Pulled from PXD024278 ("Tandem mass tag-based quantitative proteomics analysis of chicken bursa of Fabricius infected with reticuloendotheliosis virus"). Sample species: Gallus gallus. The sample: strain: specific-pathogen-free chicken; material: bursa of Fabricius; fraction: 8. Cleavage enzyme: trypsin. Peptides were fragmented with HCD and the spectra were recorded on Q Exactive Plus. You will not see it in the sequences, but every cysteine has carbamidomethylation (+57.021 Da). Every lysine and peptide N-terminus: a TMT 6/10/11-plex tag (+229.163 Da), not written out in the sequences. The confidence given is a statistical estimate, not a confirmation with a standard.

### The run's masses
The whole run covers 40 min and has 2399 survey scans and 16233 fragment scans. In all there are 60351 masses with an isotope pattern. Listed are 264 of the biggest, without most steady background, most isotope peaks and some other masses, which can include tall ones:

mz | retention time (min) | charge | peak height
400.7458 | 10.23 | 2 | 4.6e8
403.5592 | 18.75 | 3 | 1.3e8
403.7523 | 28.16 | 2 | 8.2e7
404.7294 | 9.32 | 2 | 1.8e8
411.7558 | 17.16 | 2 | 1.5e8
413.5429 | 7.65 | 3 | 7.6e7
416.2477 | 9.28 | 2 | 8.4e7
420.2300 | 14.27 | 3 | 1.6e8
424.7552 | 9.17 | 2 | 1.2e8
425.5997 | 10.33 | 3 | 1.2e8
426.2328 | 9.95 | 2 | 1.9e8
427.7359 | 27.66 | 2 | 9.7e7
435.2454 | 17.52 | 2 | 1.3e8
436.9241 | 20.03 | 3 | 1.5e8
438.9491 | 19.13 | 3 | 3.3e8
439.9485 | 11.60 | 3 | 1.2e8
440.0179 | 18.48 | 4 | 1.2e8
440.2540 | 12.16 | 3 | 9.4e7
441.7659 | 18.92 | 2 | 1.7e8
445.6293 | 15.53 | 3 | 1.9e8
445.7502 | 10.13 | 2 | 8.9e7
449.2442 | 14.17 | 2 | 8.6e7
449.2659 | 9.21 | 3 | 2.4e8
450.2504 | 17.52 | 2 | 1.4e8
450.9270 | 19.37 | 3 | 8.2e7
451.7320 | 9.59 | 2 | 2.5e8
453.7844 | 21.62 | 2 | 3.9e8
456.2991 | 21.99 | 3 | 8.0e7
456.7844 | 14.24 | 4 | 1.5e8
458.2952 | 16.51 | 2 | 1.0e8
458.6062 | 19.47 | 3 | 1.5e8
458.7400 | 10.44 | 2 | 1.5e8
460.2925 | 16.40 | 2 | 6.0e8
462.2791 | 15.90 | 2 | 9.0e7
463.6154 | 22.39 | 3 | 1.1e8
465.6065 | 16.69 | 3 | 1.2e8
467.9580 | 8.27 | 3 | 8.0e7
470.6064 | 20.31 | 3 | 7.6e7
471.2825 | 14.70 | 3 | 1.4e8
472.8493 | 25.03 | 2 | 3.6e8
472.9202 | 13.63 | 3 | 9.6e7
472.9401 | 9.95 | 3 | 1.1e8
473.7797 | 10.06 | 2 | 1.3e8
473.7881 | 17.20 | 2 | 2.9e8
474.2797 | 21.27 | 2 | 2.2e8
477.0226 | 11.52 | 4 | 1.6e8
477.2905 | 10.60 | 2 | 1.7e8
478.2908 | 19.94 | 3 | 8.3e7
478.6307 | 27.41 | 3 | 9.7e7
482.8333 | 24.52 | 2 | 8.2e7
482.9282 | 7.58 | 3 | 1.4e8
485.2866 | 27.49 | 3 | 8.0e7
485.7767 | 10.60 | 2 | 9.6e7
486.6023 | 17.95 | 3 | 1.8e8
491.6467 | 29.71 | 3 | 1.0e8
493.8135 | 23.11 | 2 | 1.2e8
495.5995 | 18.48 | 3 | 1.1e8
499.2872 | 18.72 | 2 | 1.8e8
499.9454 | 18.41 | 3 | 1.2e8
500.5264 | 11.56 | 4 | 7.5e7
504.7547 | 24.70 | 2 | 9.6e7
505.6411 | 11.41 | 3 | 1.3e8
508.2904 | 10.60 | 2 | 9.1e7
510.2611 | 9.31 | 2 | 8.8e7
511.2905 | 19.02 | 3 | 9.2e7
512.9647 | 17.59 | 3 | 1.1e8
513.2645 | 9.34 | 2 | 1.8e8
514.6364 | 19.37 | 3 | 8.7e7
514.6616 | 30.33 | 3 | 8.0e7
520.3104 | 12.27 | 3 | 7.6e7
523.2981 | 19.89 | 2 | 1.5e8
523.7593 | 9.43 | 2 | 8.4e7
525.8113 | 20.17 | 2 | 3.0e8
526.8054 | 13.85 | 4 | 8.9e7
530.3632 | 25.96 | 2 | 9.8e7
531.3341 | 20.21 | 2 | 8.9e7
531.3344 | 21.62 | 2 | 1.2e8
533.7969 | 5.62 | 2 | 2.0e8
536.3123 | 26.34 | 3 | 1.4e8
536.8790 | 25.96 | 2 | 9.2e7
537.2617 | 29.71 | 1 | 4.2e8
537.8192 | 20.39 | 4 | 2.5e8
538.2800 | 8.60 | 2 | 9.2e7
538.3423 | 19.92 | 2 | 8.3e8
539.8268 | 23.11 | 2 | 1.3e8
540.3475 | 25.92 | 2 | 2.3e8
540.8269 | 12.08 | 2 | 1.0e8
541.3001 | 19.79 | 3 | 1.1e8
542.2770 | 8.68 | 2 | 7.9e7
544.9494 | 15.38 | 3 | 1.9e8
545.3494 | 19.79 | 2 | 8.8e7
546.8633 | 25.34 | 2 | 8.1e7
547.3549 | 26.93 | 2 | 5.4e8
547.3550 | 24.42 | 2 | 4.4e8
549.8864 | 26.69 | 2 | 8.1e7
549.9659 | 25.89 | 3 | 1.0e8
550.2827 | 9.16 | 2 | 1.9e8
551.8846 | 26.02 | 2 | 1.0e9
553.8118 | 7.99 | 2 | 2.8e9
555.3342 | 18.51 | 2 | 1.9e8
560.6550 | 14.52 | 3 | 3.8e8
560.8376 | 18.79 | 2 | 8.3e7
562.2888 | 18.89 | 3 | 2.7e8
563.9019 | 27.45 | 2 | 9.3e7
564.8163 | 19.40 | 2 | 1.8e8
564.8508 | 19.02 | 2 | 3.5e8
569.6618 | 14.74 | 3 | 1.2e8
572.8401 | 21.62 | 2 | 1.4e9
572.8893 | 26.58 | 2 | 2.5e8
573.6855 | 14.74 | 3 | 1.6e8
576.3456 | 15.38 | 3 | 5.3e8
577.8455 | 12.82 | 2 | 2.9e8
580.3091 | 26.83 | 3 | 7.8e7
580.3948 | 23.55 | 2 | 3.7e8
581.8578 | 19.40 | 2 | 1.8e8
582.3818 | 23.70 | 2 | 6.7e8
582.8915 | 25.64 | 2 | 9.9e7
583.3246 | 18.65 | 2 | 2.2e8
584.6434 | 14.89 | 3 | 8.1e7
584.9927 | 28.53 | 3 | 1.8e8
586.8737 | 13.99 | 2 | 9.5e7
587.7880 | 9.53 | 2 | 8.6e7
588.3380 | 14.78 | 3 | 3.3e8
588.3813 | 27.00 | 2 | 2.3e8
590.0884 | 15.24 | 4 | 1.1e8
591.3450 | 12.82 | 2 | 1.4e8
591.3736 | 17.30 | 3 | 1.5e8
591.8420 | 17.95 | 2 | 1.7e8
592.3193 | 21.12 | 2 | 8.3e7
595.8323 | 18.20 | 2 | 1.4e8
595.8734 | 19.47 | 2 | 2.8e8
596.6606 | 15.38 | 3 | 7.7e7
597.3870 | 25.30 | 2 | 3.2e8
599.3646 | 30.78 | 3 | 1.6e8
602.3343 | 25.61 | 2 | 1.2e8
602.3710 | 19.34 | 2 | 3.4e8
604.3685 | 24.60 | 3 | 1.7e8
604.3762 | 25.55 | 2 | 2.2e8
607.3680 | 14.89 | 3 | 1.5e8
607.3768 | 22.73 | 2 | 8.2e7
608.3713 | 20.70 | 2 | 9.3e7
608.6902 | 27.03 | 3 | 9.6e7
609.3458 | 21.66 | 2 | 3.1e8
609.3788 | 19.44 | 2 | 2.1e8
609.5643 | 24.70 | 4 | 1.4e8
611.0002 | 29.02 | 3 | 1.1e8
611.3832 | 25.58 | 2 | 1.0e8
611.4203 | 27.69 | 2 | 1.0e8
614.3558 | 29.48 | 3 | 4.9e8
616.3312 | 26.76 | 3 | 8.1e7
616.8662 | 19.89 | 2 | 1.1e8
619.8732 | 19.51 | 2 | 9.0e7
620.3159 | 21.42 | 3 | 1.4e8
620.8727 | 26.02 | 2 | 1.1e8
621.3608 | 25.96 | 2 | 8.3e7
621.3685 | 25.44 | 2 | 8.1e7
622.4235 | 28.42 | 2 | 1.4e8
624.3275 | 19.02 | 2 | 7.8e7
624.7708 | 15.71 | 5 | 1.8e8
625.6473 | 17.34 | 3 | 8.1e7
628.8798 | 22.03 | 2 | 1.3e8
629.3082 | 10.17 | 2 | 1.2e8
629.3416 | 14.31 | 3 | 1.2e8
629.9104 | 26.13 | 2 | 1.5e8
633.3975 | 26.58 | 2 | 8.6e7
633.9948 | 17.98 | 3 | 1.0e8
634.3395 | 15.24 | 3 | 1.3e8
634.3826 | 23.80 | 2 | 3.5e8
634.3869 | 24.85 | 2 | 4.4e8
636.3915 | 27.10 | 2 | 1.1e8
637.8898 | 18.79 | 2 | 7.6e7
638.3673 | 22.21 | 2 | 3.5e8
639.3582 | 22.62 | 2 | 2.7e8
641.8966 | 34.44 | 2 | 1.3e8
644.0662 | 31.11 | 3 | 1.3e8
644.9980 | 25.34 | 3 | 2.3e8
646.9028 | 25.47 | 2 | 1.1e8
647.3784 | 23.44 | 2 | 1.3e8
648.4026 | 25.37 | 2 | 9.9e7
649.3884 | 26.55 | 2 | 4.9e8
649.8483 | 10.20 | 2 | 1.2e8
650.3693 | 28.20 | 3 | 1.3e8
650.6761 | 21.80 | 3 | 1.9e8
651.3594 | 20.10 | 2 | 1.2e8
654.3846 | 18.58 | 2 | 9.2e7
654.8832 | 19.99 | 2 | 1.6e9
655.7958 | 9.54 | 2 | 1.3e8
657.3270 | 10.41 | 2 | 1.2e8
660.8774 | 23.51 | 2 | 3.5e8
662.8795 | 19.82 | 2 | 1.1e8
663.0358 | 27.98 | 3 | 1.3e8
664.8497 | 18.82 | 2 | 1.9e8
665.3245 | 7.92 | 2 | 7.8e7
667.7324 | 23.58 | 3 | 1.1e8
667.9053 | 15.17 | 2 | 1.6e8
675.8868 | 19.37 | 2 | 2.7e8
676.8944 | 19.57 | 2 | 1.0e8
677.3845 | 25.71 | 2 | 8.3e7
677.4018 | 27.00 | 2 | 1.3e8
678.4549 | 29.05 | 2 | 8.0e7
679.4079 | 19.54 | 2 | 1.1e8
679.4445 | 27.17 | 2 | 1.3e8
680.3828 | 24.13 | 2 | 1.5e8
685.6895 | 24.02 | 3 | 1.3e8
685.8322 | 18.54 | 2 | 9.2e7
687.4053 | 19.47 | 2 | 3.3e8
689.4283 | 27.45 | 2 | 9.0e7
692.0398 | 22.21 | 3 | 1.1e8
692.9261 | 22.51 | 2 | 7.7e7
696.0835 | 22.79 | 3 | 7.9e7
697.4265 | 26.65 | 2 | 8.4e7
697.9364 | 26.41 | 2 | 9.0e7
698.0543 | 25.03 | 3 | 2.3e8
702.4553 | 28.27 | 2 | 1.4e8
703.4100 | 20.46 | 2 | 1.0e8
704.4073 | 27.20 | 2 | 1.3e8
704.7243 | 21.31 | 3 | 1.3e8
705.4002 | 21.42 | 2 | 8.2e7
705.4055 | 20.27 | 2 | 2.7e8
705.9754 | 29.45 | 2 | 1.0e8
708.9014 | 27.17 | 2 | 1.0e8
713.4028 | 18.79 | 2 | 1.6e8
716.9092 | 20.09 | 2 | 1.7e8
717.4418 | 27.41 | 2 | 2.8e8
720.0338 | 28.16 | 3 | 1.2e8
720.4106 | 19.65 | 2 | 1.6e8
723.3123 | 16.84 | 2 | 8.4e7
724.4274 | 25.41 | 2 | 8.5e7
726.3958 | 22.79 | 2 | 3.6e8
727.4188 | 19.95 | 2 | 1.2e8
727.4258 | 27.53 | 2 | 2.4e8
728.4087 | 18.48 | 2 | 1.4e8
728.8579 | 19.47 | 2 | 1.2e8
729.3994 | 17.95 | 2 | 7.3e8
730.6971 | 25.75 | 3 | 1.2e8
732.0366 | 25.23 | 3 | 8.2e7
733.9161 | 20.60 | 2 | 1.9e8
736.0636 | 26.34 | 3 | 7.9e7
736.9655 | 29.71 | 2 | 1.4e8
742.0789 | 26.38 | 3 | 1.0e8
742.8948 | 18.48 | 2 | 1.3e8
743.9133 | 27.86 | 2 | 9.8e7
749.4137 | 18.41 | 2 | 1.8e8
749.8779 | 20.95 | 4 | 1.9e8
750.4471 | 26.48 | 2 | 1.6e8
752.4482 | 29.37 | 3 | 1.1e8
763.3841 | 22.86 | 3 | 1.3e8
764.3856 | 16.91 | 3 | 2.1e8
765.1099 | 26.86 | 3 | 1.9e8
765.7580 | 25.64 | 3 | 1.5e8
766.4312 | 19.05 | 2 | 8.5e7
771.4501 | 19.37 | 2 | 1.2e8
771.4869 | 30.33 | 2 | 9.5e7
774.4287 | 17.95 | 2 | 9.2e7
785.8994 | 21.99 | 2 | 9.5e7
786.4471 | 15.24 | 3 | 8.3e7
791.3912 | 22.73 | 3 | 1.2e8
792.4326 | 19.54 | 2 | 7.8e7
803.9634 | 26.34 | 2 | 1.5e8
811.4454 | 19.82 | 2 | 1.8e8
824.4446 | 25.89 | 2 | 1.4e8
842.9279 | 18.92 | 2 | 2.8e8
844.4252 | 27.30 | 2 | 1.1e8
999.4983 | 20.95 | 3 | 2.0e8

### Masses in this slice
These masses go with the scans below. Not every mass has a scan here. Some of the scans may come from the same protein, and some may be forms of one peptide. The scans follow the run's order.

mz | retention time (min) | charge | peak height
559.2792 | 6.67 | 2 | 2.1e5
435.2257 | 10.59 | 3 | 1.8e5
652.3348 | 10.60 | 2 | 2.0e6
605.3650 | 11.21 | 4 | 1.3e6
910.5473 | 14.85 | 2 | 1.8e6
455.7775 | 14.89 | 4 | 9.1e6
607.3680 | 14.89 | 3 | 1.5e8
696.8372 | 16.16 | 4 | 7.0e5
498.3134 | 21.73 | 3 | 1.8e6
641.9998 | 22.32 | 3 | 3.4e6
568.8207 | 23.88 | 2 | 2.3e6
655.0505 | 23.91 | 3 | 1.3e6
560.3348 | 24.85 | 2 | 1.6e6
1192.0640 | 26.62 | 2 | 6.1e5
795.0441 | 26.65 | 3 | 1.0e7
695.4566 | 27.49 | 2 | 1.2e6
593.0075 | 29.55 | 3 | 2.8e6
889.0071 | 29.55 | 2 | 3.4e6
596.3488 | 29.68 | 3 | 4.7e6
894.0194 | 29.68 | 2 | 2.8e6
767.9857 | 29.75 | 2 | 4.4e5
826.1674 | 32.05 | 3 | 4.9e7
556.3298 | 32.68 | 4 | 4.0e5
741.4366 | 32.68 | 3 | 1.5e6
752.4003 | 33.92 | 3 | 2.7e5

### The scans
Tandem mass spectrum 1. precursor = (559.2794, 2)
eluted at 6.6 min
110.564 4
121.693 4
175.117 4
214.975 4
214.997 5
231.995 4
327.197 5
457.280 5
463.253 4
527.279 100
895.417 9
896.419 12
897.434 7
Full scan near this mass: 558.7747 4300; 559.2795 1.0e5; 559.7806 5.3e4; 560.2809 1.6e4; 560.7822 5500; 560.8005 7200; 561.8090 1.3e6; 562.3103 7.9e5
Peak assignments: none made
Hits: unknown

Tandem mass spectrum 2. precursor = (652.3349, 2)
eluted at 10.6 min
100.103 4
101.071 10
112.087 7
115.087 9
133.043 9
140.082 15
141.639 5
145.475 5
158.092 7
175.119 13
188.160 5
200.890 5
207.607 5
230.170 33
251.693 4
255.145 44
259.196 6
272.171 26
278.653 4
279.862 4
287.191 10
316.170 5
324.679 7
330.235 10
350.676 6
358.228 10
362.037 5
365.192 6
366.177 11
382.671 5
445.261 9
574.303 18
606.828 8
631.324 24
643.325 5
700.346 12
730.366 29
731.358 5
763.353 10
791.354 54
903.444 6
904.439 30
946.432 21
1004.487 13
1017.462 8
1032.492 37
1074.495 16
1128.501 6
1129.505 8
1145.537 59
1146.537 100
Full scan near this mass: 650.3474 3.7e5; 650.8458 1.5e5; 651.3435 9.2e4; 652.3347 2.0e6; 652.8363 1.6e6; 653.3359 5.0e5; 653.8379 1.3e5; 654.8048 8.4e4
Peak assignments: 175.119 = y1, 272.171 = y2, 730.366 = y6, 946.432 = y8, 287.191 = b1, 358.228 = b2, 445.261 = b3, 574.303 = b4, 631.324 = b5, 791.354 = b6, 904.439 = b7, 1032.492 = b8, 158.092 = y1-17, 255.145 = y2-17, 259.196 = a1, 330.235 = a2, 643.325 = parent-18^2, 101.071 = immonium Q, 112.087 = immonium R-17, 133.043 = immonium C(cam), 230.170 = whole tag
Hits:
* GASEGCLQPR | almost certain, 99%
Source protein: calcium/calmodulin-dependent protein kinase (CAMKK2, A0A8V1A4A1)

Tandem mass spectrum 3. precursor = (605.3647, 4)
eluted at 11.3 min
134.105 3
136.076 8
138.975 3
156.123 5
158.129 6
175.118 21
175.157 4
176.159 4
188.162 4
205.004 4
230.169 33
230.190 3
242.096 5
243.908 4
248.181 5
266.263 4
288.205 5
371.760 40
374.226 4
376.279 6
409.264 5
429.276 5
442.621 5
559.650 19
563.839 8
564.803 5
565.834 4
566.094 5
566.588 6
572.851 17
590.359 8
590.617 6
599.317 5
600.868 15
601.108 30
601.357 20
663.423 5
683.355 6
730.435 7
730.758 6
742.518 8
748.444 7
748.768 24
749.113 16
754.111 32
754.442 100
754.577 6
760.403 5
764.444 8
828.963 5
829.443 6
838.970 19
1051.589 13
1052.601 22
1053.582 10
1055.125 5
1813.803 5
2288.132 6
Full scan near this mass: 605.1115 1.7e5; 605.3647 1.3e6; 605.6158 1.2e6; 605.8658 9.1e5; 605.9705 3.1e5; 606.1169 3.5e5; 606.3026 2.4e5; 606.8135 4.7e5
Peak assignments: 175.118 = y1, 288.205 = y2, 742.518 = y4, 371.760 = y4^2, 248.181 = y4^3, 429.276 = y5^2, 409.264 = b3^2, 838.970 = b8^2, 559.650 = b8^3, 748.768 = b11^3, 663.423 = y7-18^2, 600.868 = parent-18^4, 601.108 = parent-17^4, 230.169 = whole tag, 601.357 = parent-17^4 M+1
Hits:
* TKEEEKEDKPIR | highly likely, 90%
Source protein: 26S proteasome regulatory subunit 7 (PSMC2, Q5ZMB8)

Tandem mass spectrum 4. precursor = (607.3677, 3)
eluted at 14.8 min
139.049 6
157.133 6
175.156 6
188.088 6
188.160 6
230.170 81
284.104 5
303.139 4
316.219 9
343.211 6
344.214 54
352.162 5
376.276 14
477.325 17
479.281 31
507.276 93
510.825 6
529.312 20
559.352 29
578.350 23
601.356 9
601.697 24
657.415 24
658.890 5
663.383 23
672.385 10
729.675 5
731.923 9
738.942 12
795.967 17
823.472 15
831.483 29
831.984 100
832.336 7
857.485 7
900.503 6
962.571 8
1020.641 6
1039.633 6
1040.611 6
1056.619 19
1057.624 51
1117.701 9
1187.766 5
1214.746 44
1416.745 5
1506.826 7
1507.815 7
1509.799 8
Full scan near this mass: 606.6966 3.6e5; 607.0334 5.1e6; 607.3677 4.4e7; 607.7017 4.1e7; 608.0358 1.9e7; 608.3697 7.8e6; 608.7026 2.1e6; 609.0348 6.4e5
Peak assignments: 376.276 = y1, 477.325 = y2, 663.383 = y4, 1020.641 = y5, 510.825 = y5^2, 1117.701 = y6, 559.352 = y6^2, 657.415 = y8^2, 738.942 = y9^2, 344.214 = b1, 507.276 = b2, 1214.746 = b7, 672.385 = b8^2, 316.219 = a1, 479.281 = a2, 578.350 = a3, 601.356 = parent-18^3, 601.697 = parent-17^3, 230.170 = whole tag
Hits:
* NYVPPKGETK | almost certain, 99%
Source protein: High mobility group protein B1 (HMGB1, Q9YH06)

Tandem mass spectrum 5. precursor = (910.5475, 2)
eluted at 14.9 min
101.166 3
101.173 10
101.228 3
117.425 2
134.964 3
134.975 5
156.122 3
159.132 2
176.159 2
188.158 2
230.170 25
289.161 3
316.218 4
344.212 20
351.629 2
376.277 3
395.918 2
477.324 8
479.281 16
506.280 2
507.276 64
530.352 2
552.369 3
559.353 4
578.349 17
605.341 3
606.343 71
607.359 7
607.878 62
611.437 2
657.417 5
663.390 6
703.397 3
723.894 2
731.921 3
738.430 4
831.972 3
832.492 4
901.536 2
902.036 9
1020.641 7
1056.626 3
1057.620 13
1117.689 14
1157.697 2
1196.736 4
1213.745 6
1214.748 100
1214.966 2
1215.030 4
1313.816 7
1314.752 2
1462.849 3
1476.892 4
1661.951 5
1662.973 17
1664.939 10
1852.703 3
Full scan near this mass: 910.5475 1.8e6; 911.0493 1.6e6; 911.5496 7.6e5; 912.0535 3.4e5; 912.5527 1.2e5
The same neutral mass as scan 4, at another charge and at about the same time. The peaks in common include that scan's b7, y1, y2, y4, y5, y6, y6^2 and y8^2.
Peak assignments: 376.277 = y1, 477.324 = y2, 663.390 = y4, 1020.641 = y5, 1117.689 = y6, 559.353 = y6^2, 1313.816 = y8, 657.417 = y8^2, 1476.892 = y9, 344.212 = b1, 507.276 = b2, 606.343 = b3, 703.397 = b4, 1157.697 = b6, 1214.748 = b7, 607.878 = b7^2, 1196.736 = b7-18, 316.218 = a1, 479.281 = a2, 578.349 = a3, 901.536 = parent-18^2, 902.036 = parent-17^2, 552.369 = int(PPK), 738.430 = int(PPKGE), 230.170 = whole tag
Hits:
* NYVPPKGETK | almost certain, 99%
Source protein: High mobility group protein B1 (HMGB1, Q9YH06)

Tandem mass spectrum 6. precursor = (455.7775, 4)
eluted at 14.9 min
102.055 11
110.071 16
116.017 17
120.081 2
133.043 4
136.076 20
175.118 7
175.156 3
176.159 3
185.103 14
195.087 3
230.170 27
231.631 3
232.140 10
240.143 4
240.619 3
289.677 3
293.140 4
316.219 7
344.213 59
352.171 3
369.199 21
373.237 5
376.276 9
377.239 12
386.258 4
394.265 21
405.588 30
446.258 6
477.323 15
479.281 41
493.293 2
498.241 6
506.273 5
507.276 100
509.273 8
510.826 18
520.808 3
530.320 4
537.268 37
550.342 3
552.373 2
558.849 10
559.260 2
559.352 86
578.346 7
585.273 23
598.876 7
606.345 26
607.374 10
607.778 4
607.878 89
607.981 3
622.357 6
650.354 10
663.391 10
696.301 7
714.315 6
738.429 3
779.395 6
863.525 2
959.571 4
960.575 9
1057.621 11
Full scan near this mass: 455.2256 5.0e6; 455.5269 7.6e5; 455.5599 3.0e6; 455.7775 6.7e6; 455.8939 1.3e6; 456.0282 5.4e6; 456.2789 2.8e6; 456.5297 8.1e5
The same neutral mass as scan 4, in a different charge state and at about the same time. Shared peaks include that scan's b1, b2, y1, y2, y4, y5^2 and y6^2.
Peak assignments: 376.276 = y1, 477.323 = y2, 663.391 = y4, 510.826 = y5^2, 559.352 = y6^2, 373.237 = y6^3, 405.588 = y7^3, 344.213 = b1, 507.276 = b2, 606.345 = b3, 550.342 = y6-18^2, 598.876 = y7-18^2, 316.219 = a1, 479.281 = a2, 578.346 = a3, 552.373 = int(PPK), 738.429 = int(PPKGE), 102.055 = immonium E, 136.076 = immonium Y, 230.170 = whole tag
Hits:
* NYVPPKGETK | almost certain, 99%
Source protein: High mobility group protein B1 (HMGB1, Q9YH06)

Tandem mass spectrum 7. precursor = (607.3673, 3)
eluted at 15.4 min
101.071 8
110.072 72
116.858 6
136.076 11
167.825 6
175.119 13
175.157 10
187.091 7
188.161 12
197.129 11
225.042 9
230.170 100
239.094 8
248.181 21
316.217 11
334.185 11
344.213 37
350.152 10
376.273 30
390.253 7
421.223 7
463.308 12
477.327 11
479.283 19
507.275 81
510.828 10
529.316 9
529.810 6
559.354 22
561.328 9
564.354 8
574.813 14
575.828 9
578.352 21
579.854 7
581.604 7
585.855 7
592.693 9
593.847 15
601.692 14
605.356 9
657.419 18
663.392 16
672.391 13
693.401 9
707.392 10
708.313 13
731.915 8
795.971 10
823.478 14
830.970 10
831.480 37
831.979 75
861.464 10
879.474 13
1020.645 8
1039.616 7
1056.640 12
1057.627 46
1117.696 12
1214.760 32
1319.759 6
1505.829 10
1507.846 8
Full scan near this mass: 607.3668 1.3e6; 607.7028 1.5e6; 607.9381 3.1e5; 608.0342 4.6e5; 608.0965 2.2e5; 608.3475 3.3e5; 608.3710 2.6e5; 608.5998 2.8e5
Same neutral mass as scan 5, in a different charge state and at about the same time. Shared peaks include that scan's b2, y1, y2, y4, y5, y6, y6^2 and y8^2.
Peak assignments: 376.273 = y1, 477.327 = y2, 663.392 = y4, 1020.645 = y5, 510.828 = y5^2, 1117.696 = y6, 559.354 = y6^2, 1214.760 = y7, 657.419 = y8^2, 344.213 = b1, 507.275 = b2, 672.391 = b8^2, 316.217 = a1, 479.283 = a2, 578.352 = a3, 601.692 = parent-17^3, 136.076 = immonium Y, 230.170 = whole tag
Hits:
* NYVPPKGETK | almost certain, 99%
Source protein: High mobility group protein B1 (HMGB1, Q9YH06)

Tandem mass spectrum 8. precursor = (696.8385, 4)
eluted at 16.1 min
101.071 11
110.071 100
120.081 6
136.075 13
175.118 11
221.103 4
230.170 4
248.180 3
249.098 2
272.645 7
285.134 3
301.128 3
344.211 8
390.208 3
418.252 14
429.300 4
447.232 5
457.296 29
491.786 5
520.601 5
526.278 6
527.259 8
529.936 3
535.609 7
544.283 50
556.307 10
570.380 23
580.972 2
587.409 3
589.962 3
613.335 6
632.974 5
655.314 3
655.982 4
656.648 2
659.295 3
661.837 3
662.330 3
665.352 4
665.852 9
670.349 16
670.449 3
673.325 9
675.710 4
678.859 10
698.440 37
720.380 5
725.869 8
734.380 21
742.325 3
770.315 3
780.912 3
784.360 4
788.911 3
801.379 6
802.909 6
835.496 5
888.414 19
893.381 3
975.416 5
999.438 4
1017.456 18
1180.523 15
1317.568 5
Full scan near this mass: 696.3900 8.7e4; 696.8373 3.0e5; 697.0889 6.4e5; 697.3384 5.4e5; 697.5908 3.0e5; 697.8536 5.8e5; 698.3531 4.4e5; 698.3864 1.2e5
Peak assignments: 175.118 = y1, 390.208 = y3, 447.232 = y4, 544.283 = y5, 272.645 = y5^2, 673.325 = y6, 801.379 = y7, 888.414 = y8, 1017.456 = y9, 1180.523 = y10, 1317.568 = y11, 659.295 = y11^2, 975.416 = y16^2, 344.211 = b1, 457.296 = b2, 570.380 = b3, 698.440 = b4, 835.496 = b5, 418.252 = b5^2, 491.786 = b6^2, 556.307 = b7^2, 670.349 = b9^2, 734.380 = b10^2, 802.909 = b11^2, 535.609 = b11^3, 589.962 = b12^3, 632.974 = b13^3, 527.259 = y5-17, 655.314 = y6-18, 784.360 = y7-17, 999.438 = y9-18, 661.837 = b9-17^2, 725.869 = b10-17^2, 429.300 = a2, 285.134 = int(HF), 301.128 = int(HY), 526.278 = int(IQHF), 101.071 = immonium Q, 110.071 = immonium H, 120.081 = immonium F, 136.075 = immonium Y, 230.170 = whole tag
Hits:
* NIIQHFENNQHYESQEPGSQR | almost certain, 99%
Source protein: Rho guanine nucleotide exchange factor 11 (ARHGEF11, A0A8V1ADE3)

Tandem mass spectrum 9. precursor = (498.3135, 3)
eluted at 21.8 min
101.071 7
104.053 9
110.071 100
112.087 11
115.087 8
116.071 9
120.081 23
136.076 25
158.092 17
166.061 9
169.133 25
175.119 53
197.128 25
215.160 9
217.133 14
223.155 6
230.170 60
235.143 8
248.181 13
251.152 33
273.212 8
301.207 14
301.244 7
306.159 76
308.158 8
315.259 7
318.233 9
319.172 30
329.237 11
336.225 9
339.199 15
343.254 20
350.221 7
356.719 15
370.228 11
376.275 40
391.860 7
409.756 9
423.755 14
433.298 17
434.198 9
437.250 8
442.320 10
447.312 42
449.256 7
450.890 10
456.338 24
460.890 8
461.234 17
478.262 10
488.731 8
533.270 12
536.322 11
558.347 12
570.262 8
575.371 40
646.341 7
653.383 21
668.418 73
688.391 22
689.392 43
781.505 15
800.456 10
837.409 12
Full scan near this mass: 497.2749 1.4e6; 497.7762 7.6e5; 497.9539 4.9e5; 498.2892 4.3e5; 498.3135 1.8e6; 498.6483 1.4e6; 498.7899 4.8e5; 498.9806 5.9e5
Peak assignments: 376.275 = y1, 447.312 = y2, 575.371 = y3, 356.719 = y4^2, 343.254 = b1, 456.338 = b2, 668.418 = b4, 781.505 = b5, 558.347 = y3-17, 315.259 = a1, 101.071 = immonium Q, 110.071 = immonium H, 230.170 = whole tag
Hits:
* ILPDIHQAK | almost certain, 99%
Source protein: Ubinuclein 1 (UBN1, A0A8V0Z6R0)

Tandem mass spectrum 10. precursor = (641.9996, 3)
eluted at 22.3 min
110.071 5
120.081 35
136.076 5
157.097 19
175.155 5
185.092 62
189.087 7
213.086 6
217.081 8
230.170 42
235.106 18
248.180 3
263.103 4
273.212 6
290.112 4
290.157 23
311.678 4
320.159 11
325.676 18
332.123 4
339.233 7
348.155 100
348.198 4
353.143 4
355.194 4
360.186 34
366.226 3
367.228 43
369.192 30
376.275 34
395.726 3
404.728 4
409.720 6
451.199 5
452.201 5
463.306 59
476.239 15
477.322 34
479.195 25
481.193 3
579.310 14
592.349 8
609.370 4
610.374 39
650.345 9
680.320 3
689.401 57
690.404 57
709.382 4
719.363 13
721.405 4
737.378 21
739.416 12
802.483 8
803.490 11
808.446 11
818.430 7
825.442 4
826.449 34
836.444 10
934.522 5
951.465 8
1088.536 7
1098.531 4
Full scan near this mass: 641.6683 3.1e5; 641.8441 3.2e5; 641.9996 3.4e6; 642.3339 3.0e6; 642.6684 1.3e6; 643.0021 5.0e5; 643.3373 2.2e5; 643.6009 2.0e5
Peak assignments: 376.275 = y1, 463.306 = y2, 610.374 = y3, 739.416 = y4, 826.449 = y5, 1088.536 = y7, 367.228 = b1, 579.310 = b3, 290.157 = b3^2, 650.345 = b4, 325.676 = b4^2, 737.378 = b5, 369.192 = b5^2, 836.444 = b6, 951.465 = b7, 476.239 = b7^2, 1098.531 = b8, 721.405 = y4-18, 719.363 = b5-18, 360.186 = b5-18^2, 818.430 = b6-18, 409.720 = b6-18^2, 339.233 = a1, 709.382 = a5, 808.446 = a6, 185.092 = int(PD-28), 189.087 = int(SE-28), 213.086 = int(PD), 217.081 = int(SE), 235.106 = int(FS), 263.103 = int(N(deam)F), 110.071 = immonium H, 120.081 = immonium F, 230.170 = whole tag
Hits:
* HPDASVN(deam)FSEFSK | almost certain, 99%
Source protein: High mobility group protein B1 (HMGB1, Q9YH06)

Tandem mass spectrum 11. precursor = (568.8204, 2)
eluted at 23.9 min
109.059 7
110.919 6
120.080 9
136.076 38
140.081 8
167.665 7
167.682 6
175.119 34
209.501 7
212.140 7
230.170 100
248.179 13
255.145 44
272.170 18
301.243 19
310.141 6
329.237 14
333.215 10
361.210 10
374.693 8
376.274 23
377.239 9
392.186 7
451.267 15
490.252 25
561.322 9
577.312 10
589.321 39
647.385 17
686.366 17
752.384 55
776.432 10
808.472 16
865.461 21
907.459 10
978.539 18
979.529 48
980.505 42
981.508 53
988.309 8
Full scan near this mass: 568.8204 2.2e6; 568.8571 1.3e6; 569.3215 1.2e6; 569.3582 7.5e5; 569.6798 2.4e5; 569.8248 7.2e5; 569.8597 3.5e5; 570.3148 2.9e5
Peak assignments: 175.119 = y1, 272.170 = y2, 647.385 = y5, 776.432 = y6, 361.210 = b1, 490.252 = b2, 589.321 = b3, 752.384 = b4, 865.461 = b5, 255.145 = y2-17, 333.215 = a1, 561.322 = a3, 136.076 = immonium Y, 230.170 = whole tag
Hits:
* MEVYLPR | almost certain, 99%
Source protein: Serpin family B member 2 (SERPINB2, A0A8V0YC35)

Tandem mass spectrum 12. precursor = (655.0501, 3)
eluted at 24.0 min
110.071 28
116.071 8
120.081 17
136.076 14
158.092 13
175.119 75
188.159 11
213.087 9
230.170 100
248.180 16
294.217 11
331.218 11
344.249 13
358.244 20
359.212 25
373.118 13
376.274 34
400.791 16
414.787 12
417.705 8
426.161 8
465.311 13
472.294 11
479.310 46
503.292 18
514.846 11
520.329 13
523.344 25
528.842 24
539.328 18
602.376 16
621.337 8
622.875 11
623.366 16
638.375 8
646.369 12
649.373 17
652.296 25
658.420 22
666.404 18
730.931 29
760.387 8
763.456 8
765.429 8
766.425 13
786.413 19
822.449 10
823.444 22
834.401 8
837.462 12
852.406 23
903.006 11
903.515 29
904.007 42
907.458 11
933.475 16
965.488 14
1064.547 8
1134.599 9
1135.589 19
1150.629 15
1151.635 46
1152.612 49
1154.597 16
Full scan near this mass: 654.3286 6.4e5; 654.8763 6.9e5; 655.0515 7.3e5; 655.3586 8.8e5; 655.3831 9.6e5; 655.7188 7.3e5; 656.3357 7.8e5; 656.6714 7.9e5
Peak assignments: 175.119 = y1, 503.292 = y4, 760.387 = y6, 907.458 = y7, 294.217 = b1^2, 358.244 = b2^2, 414.787 = b3^2, 479.310 = b4^2, 528.842 = b5^2, 602.376 = b6^2, 666.404 = b7^2, 730.931 = b8^2, 158.092 = y1-17, 520.329 = b5-17^2, 649.373 = parent-17^3, 120.081 = immonium F, 230.170 = whole tag
Hits:
* KQIEVFQELQSR | almost certain, 99%
Source protein: Small ribosomal subunit protein uS2m (RCJMB04_11n4, Q5ZKC2)

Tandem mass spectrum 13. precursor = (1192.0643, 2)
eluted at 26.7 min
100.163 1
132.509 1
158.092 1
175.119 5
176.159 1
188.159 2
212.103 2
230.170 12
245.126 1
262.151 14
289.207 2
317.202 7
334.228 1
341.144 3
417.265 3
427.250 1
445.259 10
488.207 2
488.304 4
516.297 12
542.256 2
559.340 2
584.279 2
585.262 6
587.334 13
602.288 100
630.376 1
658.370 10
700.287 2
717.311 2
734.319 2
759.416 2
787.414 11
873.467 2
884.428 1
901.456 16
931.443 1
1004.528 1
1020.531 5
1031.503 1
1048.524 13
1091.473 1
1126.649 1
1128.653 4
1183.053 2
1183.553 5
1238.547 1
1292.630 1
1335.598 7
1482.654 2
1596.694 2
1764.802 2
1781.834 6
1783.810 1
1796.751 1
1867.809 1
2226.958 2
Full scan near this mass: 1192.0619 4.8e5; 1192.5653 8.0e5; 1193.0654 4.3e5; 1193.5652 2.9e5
Peak assignments: 175.119 = y1, 262.151 = y2, 602.288 = y5, 717.311 = y6, 931.443 = y8, 1091.473 = y9, 1238.547 = y10, 1335.598 = y11, 1482.654 = y12, 1596.694 = y13, 1867.809 = y16, 317.202 = b1, 445.259 = b2, 516.297 = b3, 587.334 = b4, 658.370 = b5, 787.414 = b6, 901.456 = b7, 1048.524 = b8, 1781.834 = b14, 158.092 = y1-17, 245.126 = y2-17, 488.207 = y4-17, 584.279 = y5-18, 585.262 = y5-17, 700.287 = y6-17, 427.250 = b2-18, 884.428 = b7-17, 1031.503 = b8-17, 1764.802 = b14-17, 289.207 = a1, 417.265 = a2, 488.304 = a3, 559.340 = a4, 630.376 = a5, 759.416 = a6, 873.467 = a7, 1020.531 = a8, 1183.053 = parent-18^2, 1183.553 = parent-17^2, 212.103 = int(PN), 341.144 = int(PNE), 734.319 = int(PFCTID), 230.170 = whole tag
Hits:
* SQAAAENFPFCTIDPNESR | almost certain, 99%
Source protein: Obg-like ATPase 1 (OLA1, Q5ZM25)

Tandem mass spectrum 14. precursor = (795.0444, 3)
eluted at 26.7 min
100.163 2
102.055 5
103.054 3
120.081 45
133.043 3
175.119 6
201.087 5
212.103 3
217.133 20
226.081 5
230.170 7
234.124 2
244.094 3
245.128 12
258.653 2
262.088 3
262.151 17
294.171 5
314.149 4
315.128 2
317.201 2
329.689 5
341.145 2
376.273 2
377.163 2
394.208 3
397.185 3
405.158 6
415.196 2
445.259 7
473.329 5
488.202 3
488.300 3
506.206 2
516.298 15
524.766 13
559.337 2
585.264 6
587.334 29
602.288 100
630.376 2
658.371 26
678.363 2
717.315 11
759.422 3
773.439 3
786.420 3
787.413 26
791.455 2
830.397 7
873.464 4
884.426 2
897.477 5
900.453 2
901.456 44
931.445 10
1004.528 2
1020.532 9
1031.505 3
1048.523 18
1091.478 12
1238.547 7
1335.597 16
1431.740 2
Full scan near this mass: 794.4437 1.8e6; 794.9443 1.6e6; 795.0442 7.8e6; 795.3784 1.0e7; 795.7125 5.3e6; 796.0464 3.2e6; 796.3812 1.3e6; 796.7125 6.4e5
The same neutral mass as scan 13, in a different charge state and at about the same time. Shared peaks include that scan's y1, y2, y5, y6, y8, y9, y10 and y11.
Peak assignments: 175.119 = y1, 262.151 = y2, 602.288 = y5, 717.315 = y6, 830.397 = y7, 931.445 = y8, 1091.478 = y9, 1238.547 = y10, 1335.597 = y11, 317.201 = b1, 445.259 = b2, 516.298 = b3, 587.334 = b4, 658.371 = b5, 787.413 = b6, 901.456 = b7, 1048.523 = b8, 585.264 = y5-17, 884.426 = b7-17, 1031.505 = b8-17, 488.300 = a3, 559.337 = a4, 630.376 = a5, 759.422 = a6, 873.464 = a7, 1020.532 = a8, 201.087 = int(AE), 212.103 = int(PN), 217.133 = int(FP-28), 226.081 = int(EN-18), 244.094 = int(EN), 245.128 = int(FP), 315.128 = int(AEN), 341.145 = int(PNE), 405.158 = int(PFC), 506.206 = int(PFCT), 102.055 = immonium E, 120.081 = immonium F, 133.043 = immonium C(cam), 230.170 = whole tag
Hits:
* SQAAAENFPFCTIDPNESR | almost certain, 99%
Source protein: Obg-like ATPase 1 (OLA1, Q5ZM25)

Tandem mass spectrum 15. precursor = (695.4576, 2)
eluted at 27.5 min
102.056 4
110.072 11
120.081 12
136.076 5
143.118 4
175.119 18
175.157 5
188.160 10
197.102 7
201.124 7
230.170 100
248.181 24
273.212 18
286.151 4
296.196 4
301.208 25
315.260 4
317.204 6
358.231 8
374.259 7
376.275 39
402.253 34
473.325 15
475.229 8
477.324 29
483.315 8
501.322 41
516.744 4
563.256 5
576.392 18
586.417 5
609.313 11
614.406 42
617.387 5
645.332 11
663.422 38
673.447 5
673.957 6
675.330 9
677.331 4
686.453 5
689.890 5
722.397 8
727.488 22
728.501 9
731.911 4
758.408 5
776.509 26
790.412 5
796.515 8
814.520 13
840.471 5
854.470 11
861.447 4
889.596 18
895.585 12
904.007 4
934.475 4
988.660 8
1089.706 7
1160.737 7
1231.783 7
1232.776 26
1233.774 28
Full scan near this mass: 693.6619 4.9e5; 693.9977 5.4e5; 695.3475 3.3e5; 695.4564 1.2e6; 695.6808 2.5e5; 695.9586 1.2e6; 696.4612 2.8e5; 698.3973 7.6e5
Peak assignments: 376.275 = y1, 477.324 = y2, 576.392 = y3, 663.422 = y4, 776.509 = y5, 889.596 = y6, 988.660 = y7, 1089.706 = y8, 301.208 = b1, 402.253 = b2, 501.322 = b3, 614.406 = b4, 727.488 = b5, 814.520 = b6, 483.315 = b3-18, 796.515 = b6-18, 895.585 = b7-18, 273.212 = a1, 374.259 = a2, 473.325 = a3, 686.453 = parent-18^2, 201.124 = int(TV), 230.170 = whole tag
Hits:
* ATVLLSVTK | almost certain, 99%
Source protein: Programmed cell death protein 4 (PDCD4, Q98TX3)

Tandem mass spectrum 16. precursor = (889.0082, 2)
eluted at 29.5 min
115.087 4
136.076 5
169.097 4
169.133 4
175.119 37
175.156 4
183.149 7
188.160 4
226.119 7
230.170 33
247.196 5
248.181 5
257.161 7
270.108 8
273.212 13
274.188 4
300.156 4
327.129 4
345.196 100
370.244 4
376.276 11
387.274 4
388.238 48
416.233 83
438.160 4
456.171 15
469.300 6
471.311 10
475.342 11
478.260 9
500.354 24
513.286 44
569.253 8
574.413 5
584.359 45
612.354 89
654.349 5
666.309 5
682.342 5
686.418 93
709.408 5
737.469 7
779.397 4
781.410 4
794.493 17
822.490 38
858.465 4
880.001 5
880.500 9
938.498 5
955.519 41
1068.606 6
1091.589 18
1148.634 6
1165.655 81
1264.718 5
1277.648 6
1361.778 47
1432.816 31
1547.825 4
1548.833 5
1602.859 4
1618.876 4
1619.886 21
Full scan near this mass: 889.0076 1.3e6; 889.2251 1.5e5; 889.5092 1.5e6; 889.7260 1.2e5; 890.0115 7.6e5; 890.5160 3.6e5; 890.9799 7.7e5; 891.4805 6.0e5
Peak assignments: 175.119 = y1, 274.188 = y2, 387.274 = y3, 500.354 = y4, 686.418 = y6, 858.465 = y8, 955.519 = y9, 478.260 = y9^2, 1068.606 = y10, 1165.655 = y11, 1264.718 = y12, 1361.778 = y13, 1432.816 = y14, 345.196 = b1, 416.233 = b2, 513.286 = b3, 612.354 = b4, 709.408 = b5, 822.490 = b6, 1091.589 = b9, 1277.648 = b11, 257.161 = y2-17, 370.244 = y3-17, 938.498 = y9-17, 388.238 = a2, 584.359 = a4, 794.493 = a6, 880.001 = parent-18^2, 880.500 = parent-17^2, 169.097 = int(AP), 270.108 = int(PGD), 300.156 = int(GEL), 327.129 = int(PGDG), 456.171 = int(PGDGE), 569.253 = int(PGDGEL), 230.170 = whole tag
Hits:
* DAPVPLPGDGELLVR | almost certain, 99%
Source protein: 15-oxoprostaglandin 13-reductase (ZADH2, A0A8V0X9H6)

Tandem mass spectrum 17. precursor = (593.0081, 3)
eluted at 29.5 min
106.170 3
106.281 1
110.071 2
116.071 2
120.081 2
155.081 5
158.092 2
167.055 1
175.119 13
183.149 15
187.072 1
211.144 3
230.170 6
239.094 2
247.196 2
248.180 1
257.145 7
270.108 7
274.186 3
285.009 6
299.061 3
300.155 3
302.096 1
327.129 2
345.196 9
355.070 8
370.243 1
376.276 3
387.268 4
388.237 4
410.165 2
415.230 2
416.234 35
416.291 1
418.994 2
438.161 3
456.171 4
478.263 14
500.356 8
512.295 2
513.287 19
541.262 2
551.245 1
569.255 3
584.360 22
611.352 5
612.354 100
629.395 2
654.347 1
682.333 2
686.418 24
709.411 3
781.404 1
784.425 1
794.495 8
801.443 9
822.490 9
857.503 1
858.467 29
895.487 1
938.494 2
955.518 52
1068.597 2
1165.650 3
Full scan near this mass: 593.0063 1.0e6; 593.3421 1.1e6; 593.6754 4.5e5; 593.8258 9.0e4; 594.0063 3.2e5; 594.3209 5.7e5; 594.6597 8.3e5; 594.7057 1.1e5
The same neutral mass as scan 16, at another charge and at about the same time. Recurring here: scan 16's y3, y4, y6, y8, y9, y9^2, y10 and y11.
Peak assignments: 175.119 = y1, 274.186 = y2, 387.268 = y3, 500.356 = y4, 629.395 = y5, 686.418 = y6, 801.443 = y7, 858.467 = y8, 955.518 = y9, 478.263 = y9^2, 1068.597 = y10, 1165.650 = y11, 345.196 = b1, 416.234 = b2, 513.287 = b3, 612.354 = b4, 709.411 = b5, 822.490 = b6, 158.092 = y1-17, 370.243 = y3-17, 784.425 = y7-17, 938.494 = y9-17, 388.237 = a2, 584.360 = a4, 794.495 = a6, 155.081 = int(PG), 183.149 = int(PL-28), 187.072 = int(GE), 211.144 = int(PL), 270.108 = int(PGD), 300.155 = int(GEL), 302.096 = int(DGE), 327.129 = int(PGDG), 456.171 = int(PGDGE), 569.255 = int(PGDGEL), 230.170 = whole tag
Hits:
* DAPVPLPGDGELLVR | almost certain, 99%
Source protein: 15-oxoprostaglandin 13-reductase (ZADH2, A0A8V0X9H6)

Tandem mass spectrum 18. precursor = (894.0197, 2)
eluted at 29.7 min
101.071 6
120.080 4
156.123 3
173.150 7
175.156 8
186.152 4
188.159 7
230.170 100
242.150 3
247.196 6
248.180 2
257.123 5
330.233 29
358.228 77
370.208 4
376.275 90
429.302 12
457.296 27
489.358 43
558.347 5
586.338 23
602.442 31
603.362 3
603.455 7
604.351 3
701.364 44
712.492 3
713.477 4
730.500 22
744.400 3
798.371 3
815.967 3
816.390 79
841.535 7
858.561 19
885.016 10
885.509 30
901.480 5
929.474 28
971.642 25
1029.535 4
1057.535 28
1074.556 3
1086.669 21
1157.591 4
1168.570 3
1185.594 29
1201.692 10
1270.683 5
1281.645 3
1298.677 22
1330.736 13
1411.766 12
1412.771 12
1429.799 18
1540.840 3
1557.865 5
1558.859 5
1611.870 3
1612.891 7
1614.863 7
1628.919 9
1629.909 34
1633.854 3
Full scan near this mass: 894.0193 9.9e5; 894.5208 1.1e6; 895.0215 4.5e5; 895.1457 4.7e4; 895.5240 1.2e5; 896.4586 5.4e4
Peak assignments: 376.275 = y1, 489.358 = y2, 602.442 = y3, 730.500 = y4, 858.561 = y5, 971.642 = y6, 1086.669 = y7, 1201.692 = y8, 1330.736 = y9, 1429.799 = y10, 358.228 = b1, 457.296 = b2, 586.338 = b3, 701.364 = b4, 816.390 = b5, 929.474 = b6, 1057.535 = b7, 1185.594 = b8, 1298.677 = b9, 1411.766 = b10, 712.492 = y4-18, 713.477 = y4-17, 841.535 = y5-17, 1412.771 = y10-17, 1168.570 = b8-17, 1281.645 = b9-17, 330.233 = a1, 429.302 = a2, 558.347 = a3, 901.480 = a6, 1029.535 = a7, 1157.591 = a8, 1270.683 = a9, 885.016 = parent-18^2, 885.509 = parent-17^2, 242.150 = int(IQ), 257.123 = int(QQ), 370.208 = int(IQQ), 101.071 = immonium Q, 230.170 = whole tag
Hits:
* QVEDDIQQLLK | almost certain, 99%
Source protein: 26S proteasome regulatory subunit 7 (PSMC2, Q5ZMB8)

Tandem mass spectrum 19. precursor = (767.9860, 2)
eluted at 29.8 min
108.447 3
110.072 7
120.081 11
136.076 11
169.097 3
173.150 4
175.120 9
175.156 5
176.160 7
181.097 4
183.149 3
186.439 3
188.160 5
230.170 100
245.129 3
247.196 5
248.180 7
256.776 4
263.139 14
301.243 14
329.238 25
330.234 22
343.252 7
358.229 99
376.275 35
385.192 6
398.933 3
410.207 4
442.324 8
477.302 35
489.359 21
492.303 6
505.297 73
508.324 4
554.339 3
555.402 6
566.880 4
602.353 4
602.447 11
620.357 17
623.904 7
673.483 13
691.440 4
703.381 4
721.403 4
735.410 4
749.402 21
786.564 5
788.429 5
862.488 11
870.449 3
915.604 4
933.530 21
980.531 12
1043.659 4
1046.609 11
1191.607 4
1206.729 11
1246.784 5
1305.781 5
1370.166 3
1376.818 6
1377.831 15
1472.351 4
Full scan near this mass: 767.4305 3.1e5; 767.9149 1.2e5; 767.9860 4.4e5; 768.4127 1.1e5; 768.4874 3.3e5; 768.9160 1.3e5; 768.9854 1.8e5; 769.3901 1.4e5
Peak assignments: 376.275 = y1, 489.359 = y2, 602.447 = y3, 673.483 = y4, 786.564 = y5, 915.604 = y6, 1043.659 = y7, 1206.729 = y8, 329.238 = b1, 492.303 = b2, 620.357 = b3, 749.402 = b4, 862.488 = b5, 933.530 = b6, 1046.609 = b7, 602.353 = b3-18, 301.243 = a1, 721.403 = a4, 136.076 = immonium Y, 230.170 = whole tag
Hits:
* VYQEIAILK | almost certain, 99%
Source protein: calcium/calmodulin-dependent protein kinase (CAMKK2, A0A8V1A4A1)

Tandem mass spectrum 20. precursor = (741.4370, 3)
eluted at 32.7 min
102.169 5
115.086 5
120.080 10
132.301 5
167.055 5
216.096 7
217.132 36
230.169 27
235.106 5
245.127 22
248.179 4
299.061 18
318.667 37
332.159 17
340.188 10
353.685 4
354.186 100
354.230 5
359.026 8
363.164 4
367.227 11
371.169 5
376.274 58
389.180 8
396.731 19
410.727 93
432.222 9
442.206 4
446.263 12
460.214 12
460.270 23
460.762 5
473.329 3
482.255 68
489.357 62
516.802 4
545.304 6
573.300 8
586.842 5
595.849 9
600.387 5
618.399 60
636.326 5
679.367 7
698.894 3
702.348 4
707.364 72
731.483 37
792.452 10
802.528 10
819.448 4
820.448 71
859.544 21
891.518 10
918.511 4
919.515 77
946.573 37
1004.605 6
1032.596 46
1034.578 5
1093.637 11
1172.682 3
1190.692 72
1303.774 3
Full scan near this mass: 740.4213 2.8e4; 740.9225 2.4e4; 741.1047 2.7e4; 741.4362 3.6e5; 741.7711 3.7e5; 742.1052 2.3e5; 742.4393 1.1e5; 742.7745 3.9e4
Peak assignments: 376.274 = y1, 489.357 = y2, 618.399 = y3, 731.483 = y4, 859.544 = y6, 946.573 = y7, 1093.637 = y8, 1190.692 = y9, 595.849 = y9^2, 1303.774 = y10, 367.227 = b1, 482.255 = b2, 636.326 = b4, 318.667 = b4^2, 707.364 = b5, 354.186 = b5^2, 820.448 = b6, 410.727 = b6^2, 919.515 = b7, 1032.596 = b8, 516.802 = b8^2, 600.387 = y3-18, 1172.682 = y9-18, 586.842 = y9-18^2, 679.367 = a5, 792.452 = a6, 891.518 = a7, 1004.605 = a8, 216.096 = int(SGA), 217.132 = int(PF-28), 235.106 = int(FS), 245.127 = int(PF), 332.159 = int(PFS), 363.164 = int(FSGA), 389.180 = int(PFSG), 460.214 = int(PFSGA), 573.300 = int(PFSGAL), 120.080 = immonium F, 230.169 = whole tag
Hits:
* HDPGALVIPFSGALELK | almost certain, 99%
Source protein: Obg-like ATPase 1 (OLA1, Q5ZM25)

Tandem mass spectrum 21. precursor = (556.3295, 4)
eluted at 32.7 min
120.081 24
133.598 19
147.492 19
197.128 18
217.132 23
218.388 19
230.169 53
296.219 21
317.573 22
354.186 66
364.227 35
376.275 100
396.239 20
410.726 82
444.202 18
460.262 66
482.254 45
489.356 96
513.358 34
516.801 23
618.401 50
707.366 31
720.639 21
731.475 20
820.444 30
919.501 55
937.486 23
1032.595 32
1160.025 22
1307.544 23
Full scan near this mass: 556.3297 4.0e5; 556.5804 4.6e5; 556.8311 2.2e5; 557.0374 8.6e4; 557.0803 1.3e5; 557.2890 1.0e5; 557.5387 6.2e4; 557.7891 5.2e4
Same neutral mass as scan 20, in a different charge state and at about the same time. The peaks in common include that scan's b6^2, b7, b8, b8^2, y1, y2, y3 and y4.
Peak assignments: 376.275 = y1, 489.356 = y2, 618.401 = y3, 731.475 = y4, 482.254 = b2, 707.366 = b5, 354.186 = b5^2, 820.444 = b6, 410.726 = b6^2, 919.501 = b7, 460.262 = b7^2, 1032.595 = b8, 516.801 = b8^2, 120.081 = immonium F, 230.169 = whole tag
Hits:
* HDPGALVIPFSGALELK | almost certain, 99%
Source protein: Obg-like ATPase 1 (OLA1, Q5ZM25)

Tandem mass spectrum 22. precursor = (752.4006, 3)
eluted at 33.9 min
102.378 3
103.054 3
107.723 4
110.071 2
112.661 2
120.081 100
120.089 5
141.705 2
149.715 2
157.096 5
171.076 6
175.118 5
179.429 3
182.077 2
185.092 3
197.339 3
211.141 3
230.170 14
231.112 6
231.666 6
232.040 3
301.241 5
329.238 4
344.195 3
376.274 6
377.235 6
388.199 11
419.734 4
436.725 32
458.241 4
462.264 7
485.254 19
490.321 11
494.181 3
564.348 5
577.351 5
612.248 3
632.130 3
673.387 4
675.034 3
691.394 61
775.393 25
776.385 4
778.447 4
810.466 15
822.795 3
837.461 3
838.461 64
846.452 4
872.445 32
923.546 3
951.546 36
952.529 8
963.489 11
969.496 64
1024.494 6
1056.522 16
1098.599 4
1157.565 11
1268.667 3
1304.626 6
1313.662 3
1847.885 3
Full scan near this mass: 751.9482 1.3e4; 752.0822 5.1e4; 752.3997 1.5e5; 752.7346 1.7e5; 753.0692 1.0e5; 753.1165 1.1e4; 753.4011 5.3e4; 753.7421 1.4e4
Peak assignments: 175.118 = y1, 462.264 = y4, 775.393 = y7, 388.199 = y7^2, 872.445 = y8, 436.725 = y8^2, 969.496 = y9, 485.254 = y9^2, 1056.522 = y10, 1157.565 = y11, 1304.626 = y12, 377.235 = b1, 490.321 = b2, 577.351 = b3, 691.394 = b4, 838.461 = b5, 951.546 = b6, 1098.599 = b7, 673.387 = b4-18, 1268.667 = b9-18, 810.466 = a5, 923.546 = a6, 157.096 = int(SP-28), 185.092 = int(SP), 120.081 = immonium F, 230.170 = whole tag
Hits:
* FISNFLFTSPPPSESTVR | almost certain, 99%
Source protein: UBX domain-containing protein 4 (UBXN4, A0A8V0Z4X3)

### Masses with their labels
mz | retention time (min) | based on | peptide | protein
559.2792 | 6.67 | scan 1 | unassigned | -
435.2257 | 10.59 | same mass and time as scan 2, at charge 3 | GASEGCLQPR | CAMKK2
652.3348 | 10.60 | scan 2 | GASEGCLQPR | CAMKK2
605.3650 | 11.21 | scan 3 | TKEEEKEDKPIR | PSMC2
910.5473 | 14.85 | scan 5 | NYVPPKGETK | HMGB1
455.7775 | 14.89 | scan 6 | NYVPPKGETK | HMGB1
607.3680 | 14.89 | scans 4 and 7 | NYVPPKGETK | HMGB1
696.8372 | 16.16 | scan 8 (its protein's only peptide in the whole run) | NIIQHFENNQHYESQEPGSQR | ARHGEF11 (rests on one peptide)
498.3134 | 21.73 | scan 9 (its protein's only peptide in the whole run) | ILPDIHQAK | UBN1 (rests on one peptide)
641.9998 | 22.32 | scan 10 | HPDASVN(deam)FSEFSK | HMGB1
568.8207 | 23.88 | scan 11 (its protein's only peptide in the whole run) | MEVYLPR | SERPINB2 (rests on one peptide)
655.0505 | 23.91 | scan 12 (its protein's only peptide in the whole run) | KQIEVFQELQSR | Small ribosomal subunit protein uS2m (Q5ZKC2) (rests on one peptide)
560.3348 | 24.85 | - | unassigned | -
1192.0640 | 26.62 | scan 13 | SQAAAENFPFCTIDPNESR | OLA1
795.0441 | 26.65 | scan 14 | SQAAAENFPFCTIDPNESR | OLA1
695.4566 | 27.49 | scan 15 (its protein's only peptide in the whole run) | ATVLLSVTK | PDCD4 (rests on one peptide)
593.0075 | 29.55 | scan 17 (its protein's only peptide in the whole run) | DAPVPLPGDGELLVR | ZADH2 (rests on one peptide)
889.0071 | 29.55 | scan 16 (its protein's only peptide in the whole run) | DAPVPLPGDGELLVR | ZADH2 (rests on one peptide)
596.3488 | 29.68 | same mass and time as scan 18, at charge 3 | QVEDDIQQLLK | PSMC2
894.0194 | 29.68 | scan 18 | QVEDDIQQLLK | PSMC2
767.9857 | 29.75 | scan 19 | VYQEIAILK | CAMKK2
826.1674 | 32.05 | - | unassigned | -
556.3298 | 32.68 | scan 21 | HDPGALVIPFSGALELK | OLA1
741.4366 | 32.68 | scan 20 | HDPGALVIPFSGALELK | OLA1
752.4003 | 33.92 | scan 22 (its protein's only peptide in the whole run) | FISNFLFTSPPPSESTVR | UBXN4 (rests on one peptide)

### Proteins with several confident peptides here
- Scans 2 and 19: 2 peptides of calcium/calmodulin-dependent protein kinase (CAMKK2, A0A8V1A4A1). These scans cover residues 190-199 and 205-213 of its 545 residues.
- Scans 3 and 18: 2 peptides of 26S proteasome regulatory subunit 7 (PSMC2, Q5ZMB8). These scans cover residues 12-23 and 47-57 of its 433 residues.
- Scans 4, 5, 6, 7 and 10: 2 peptides of High mobility group protein B1 (HMGB1, Q9YH06). These scans cover residues 31-43 and 77-86 of its 215 residues.
- Scans 13, 14, 20 and 21: 2 peptides of Obg-like ATPase 1 (OLA1, Q5ZM25). These scans cover residues 45-63 and 254-270 of its 396 residues.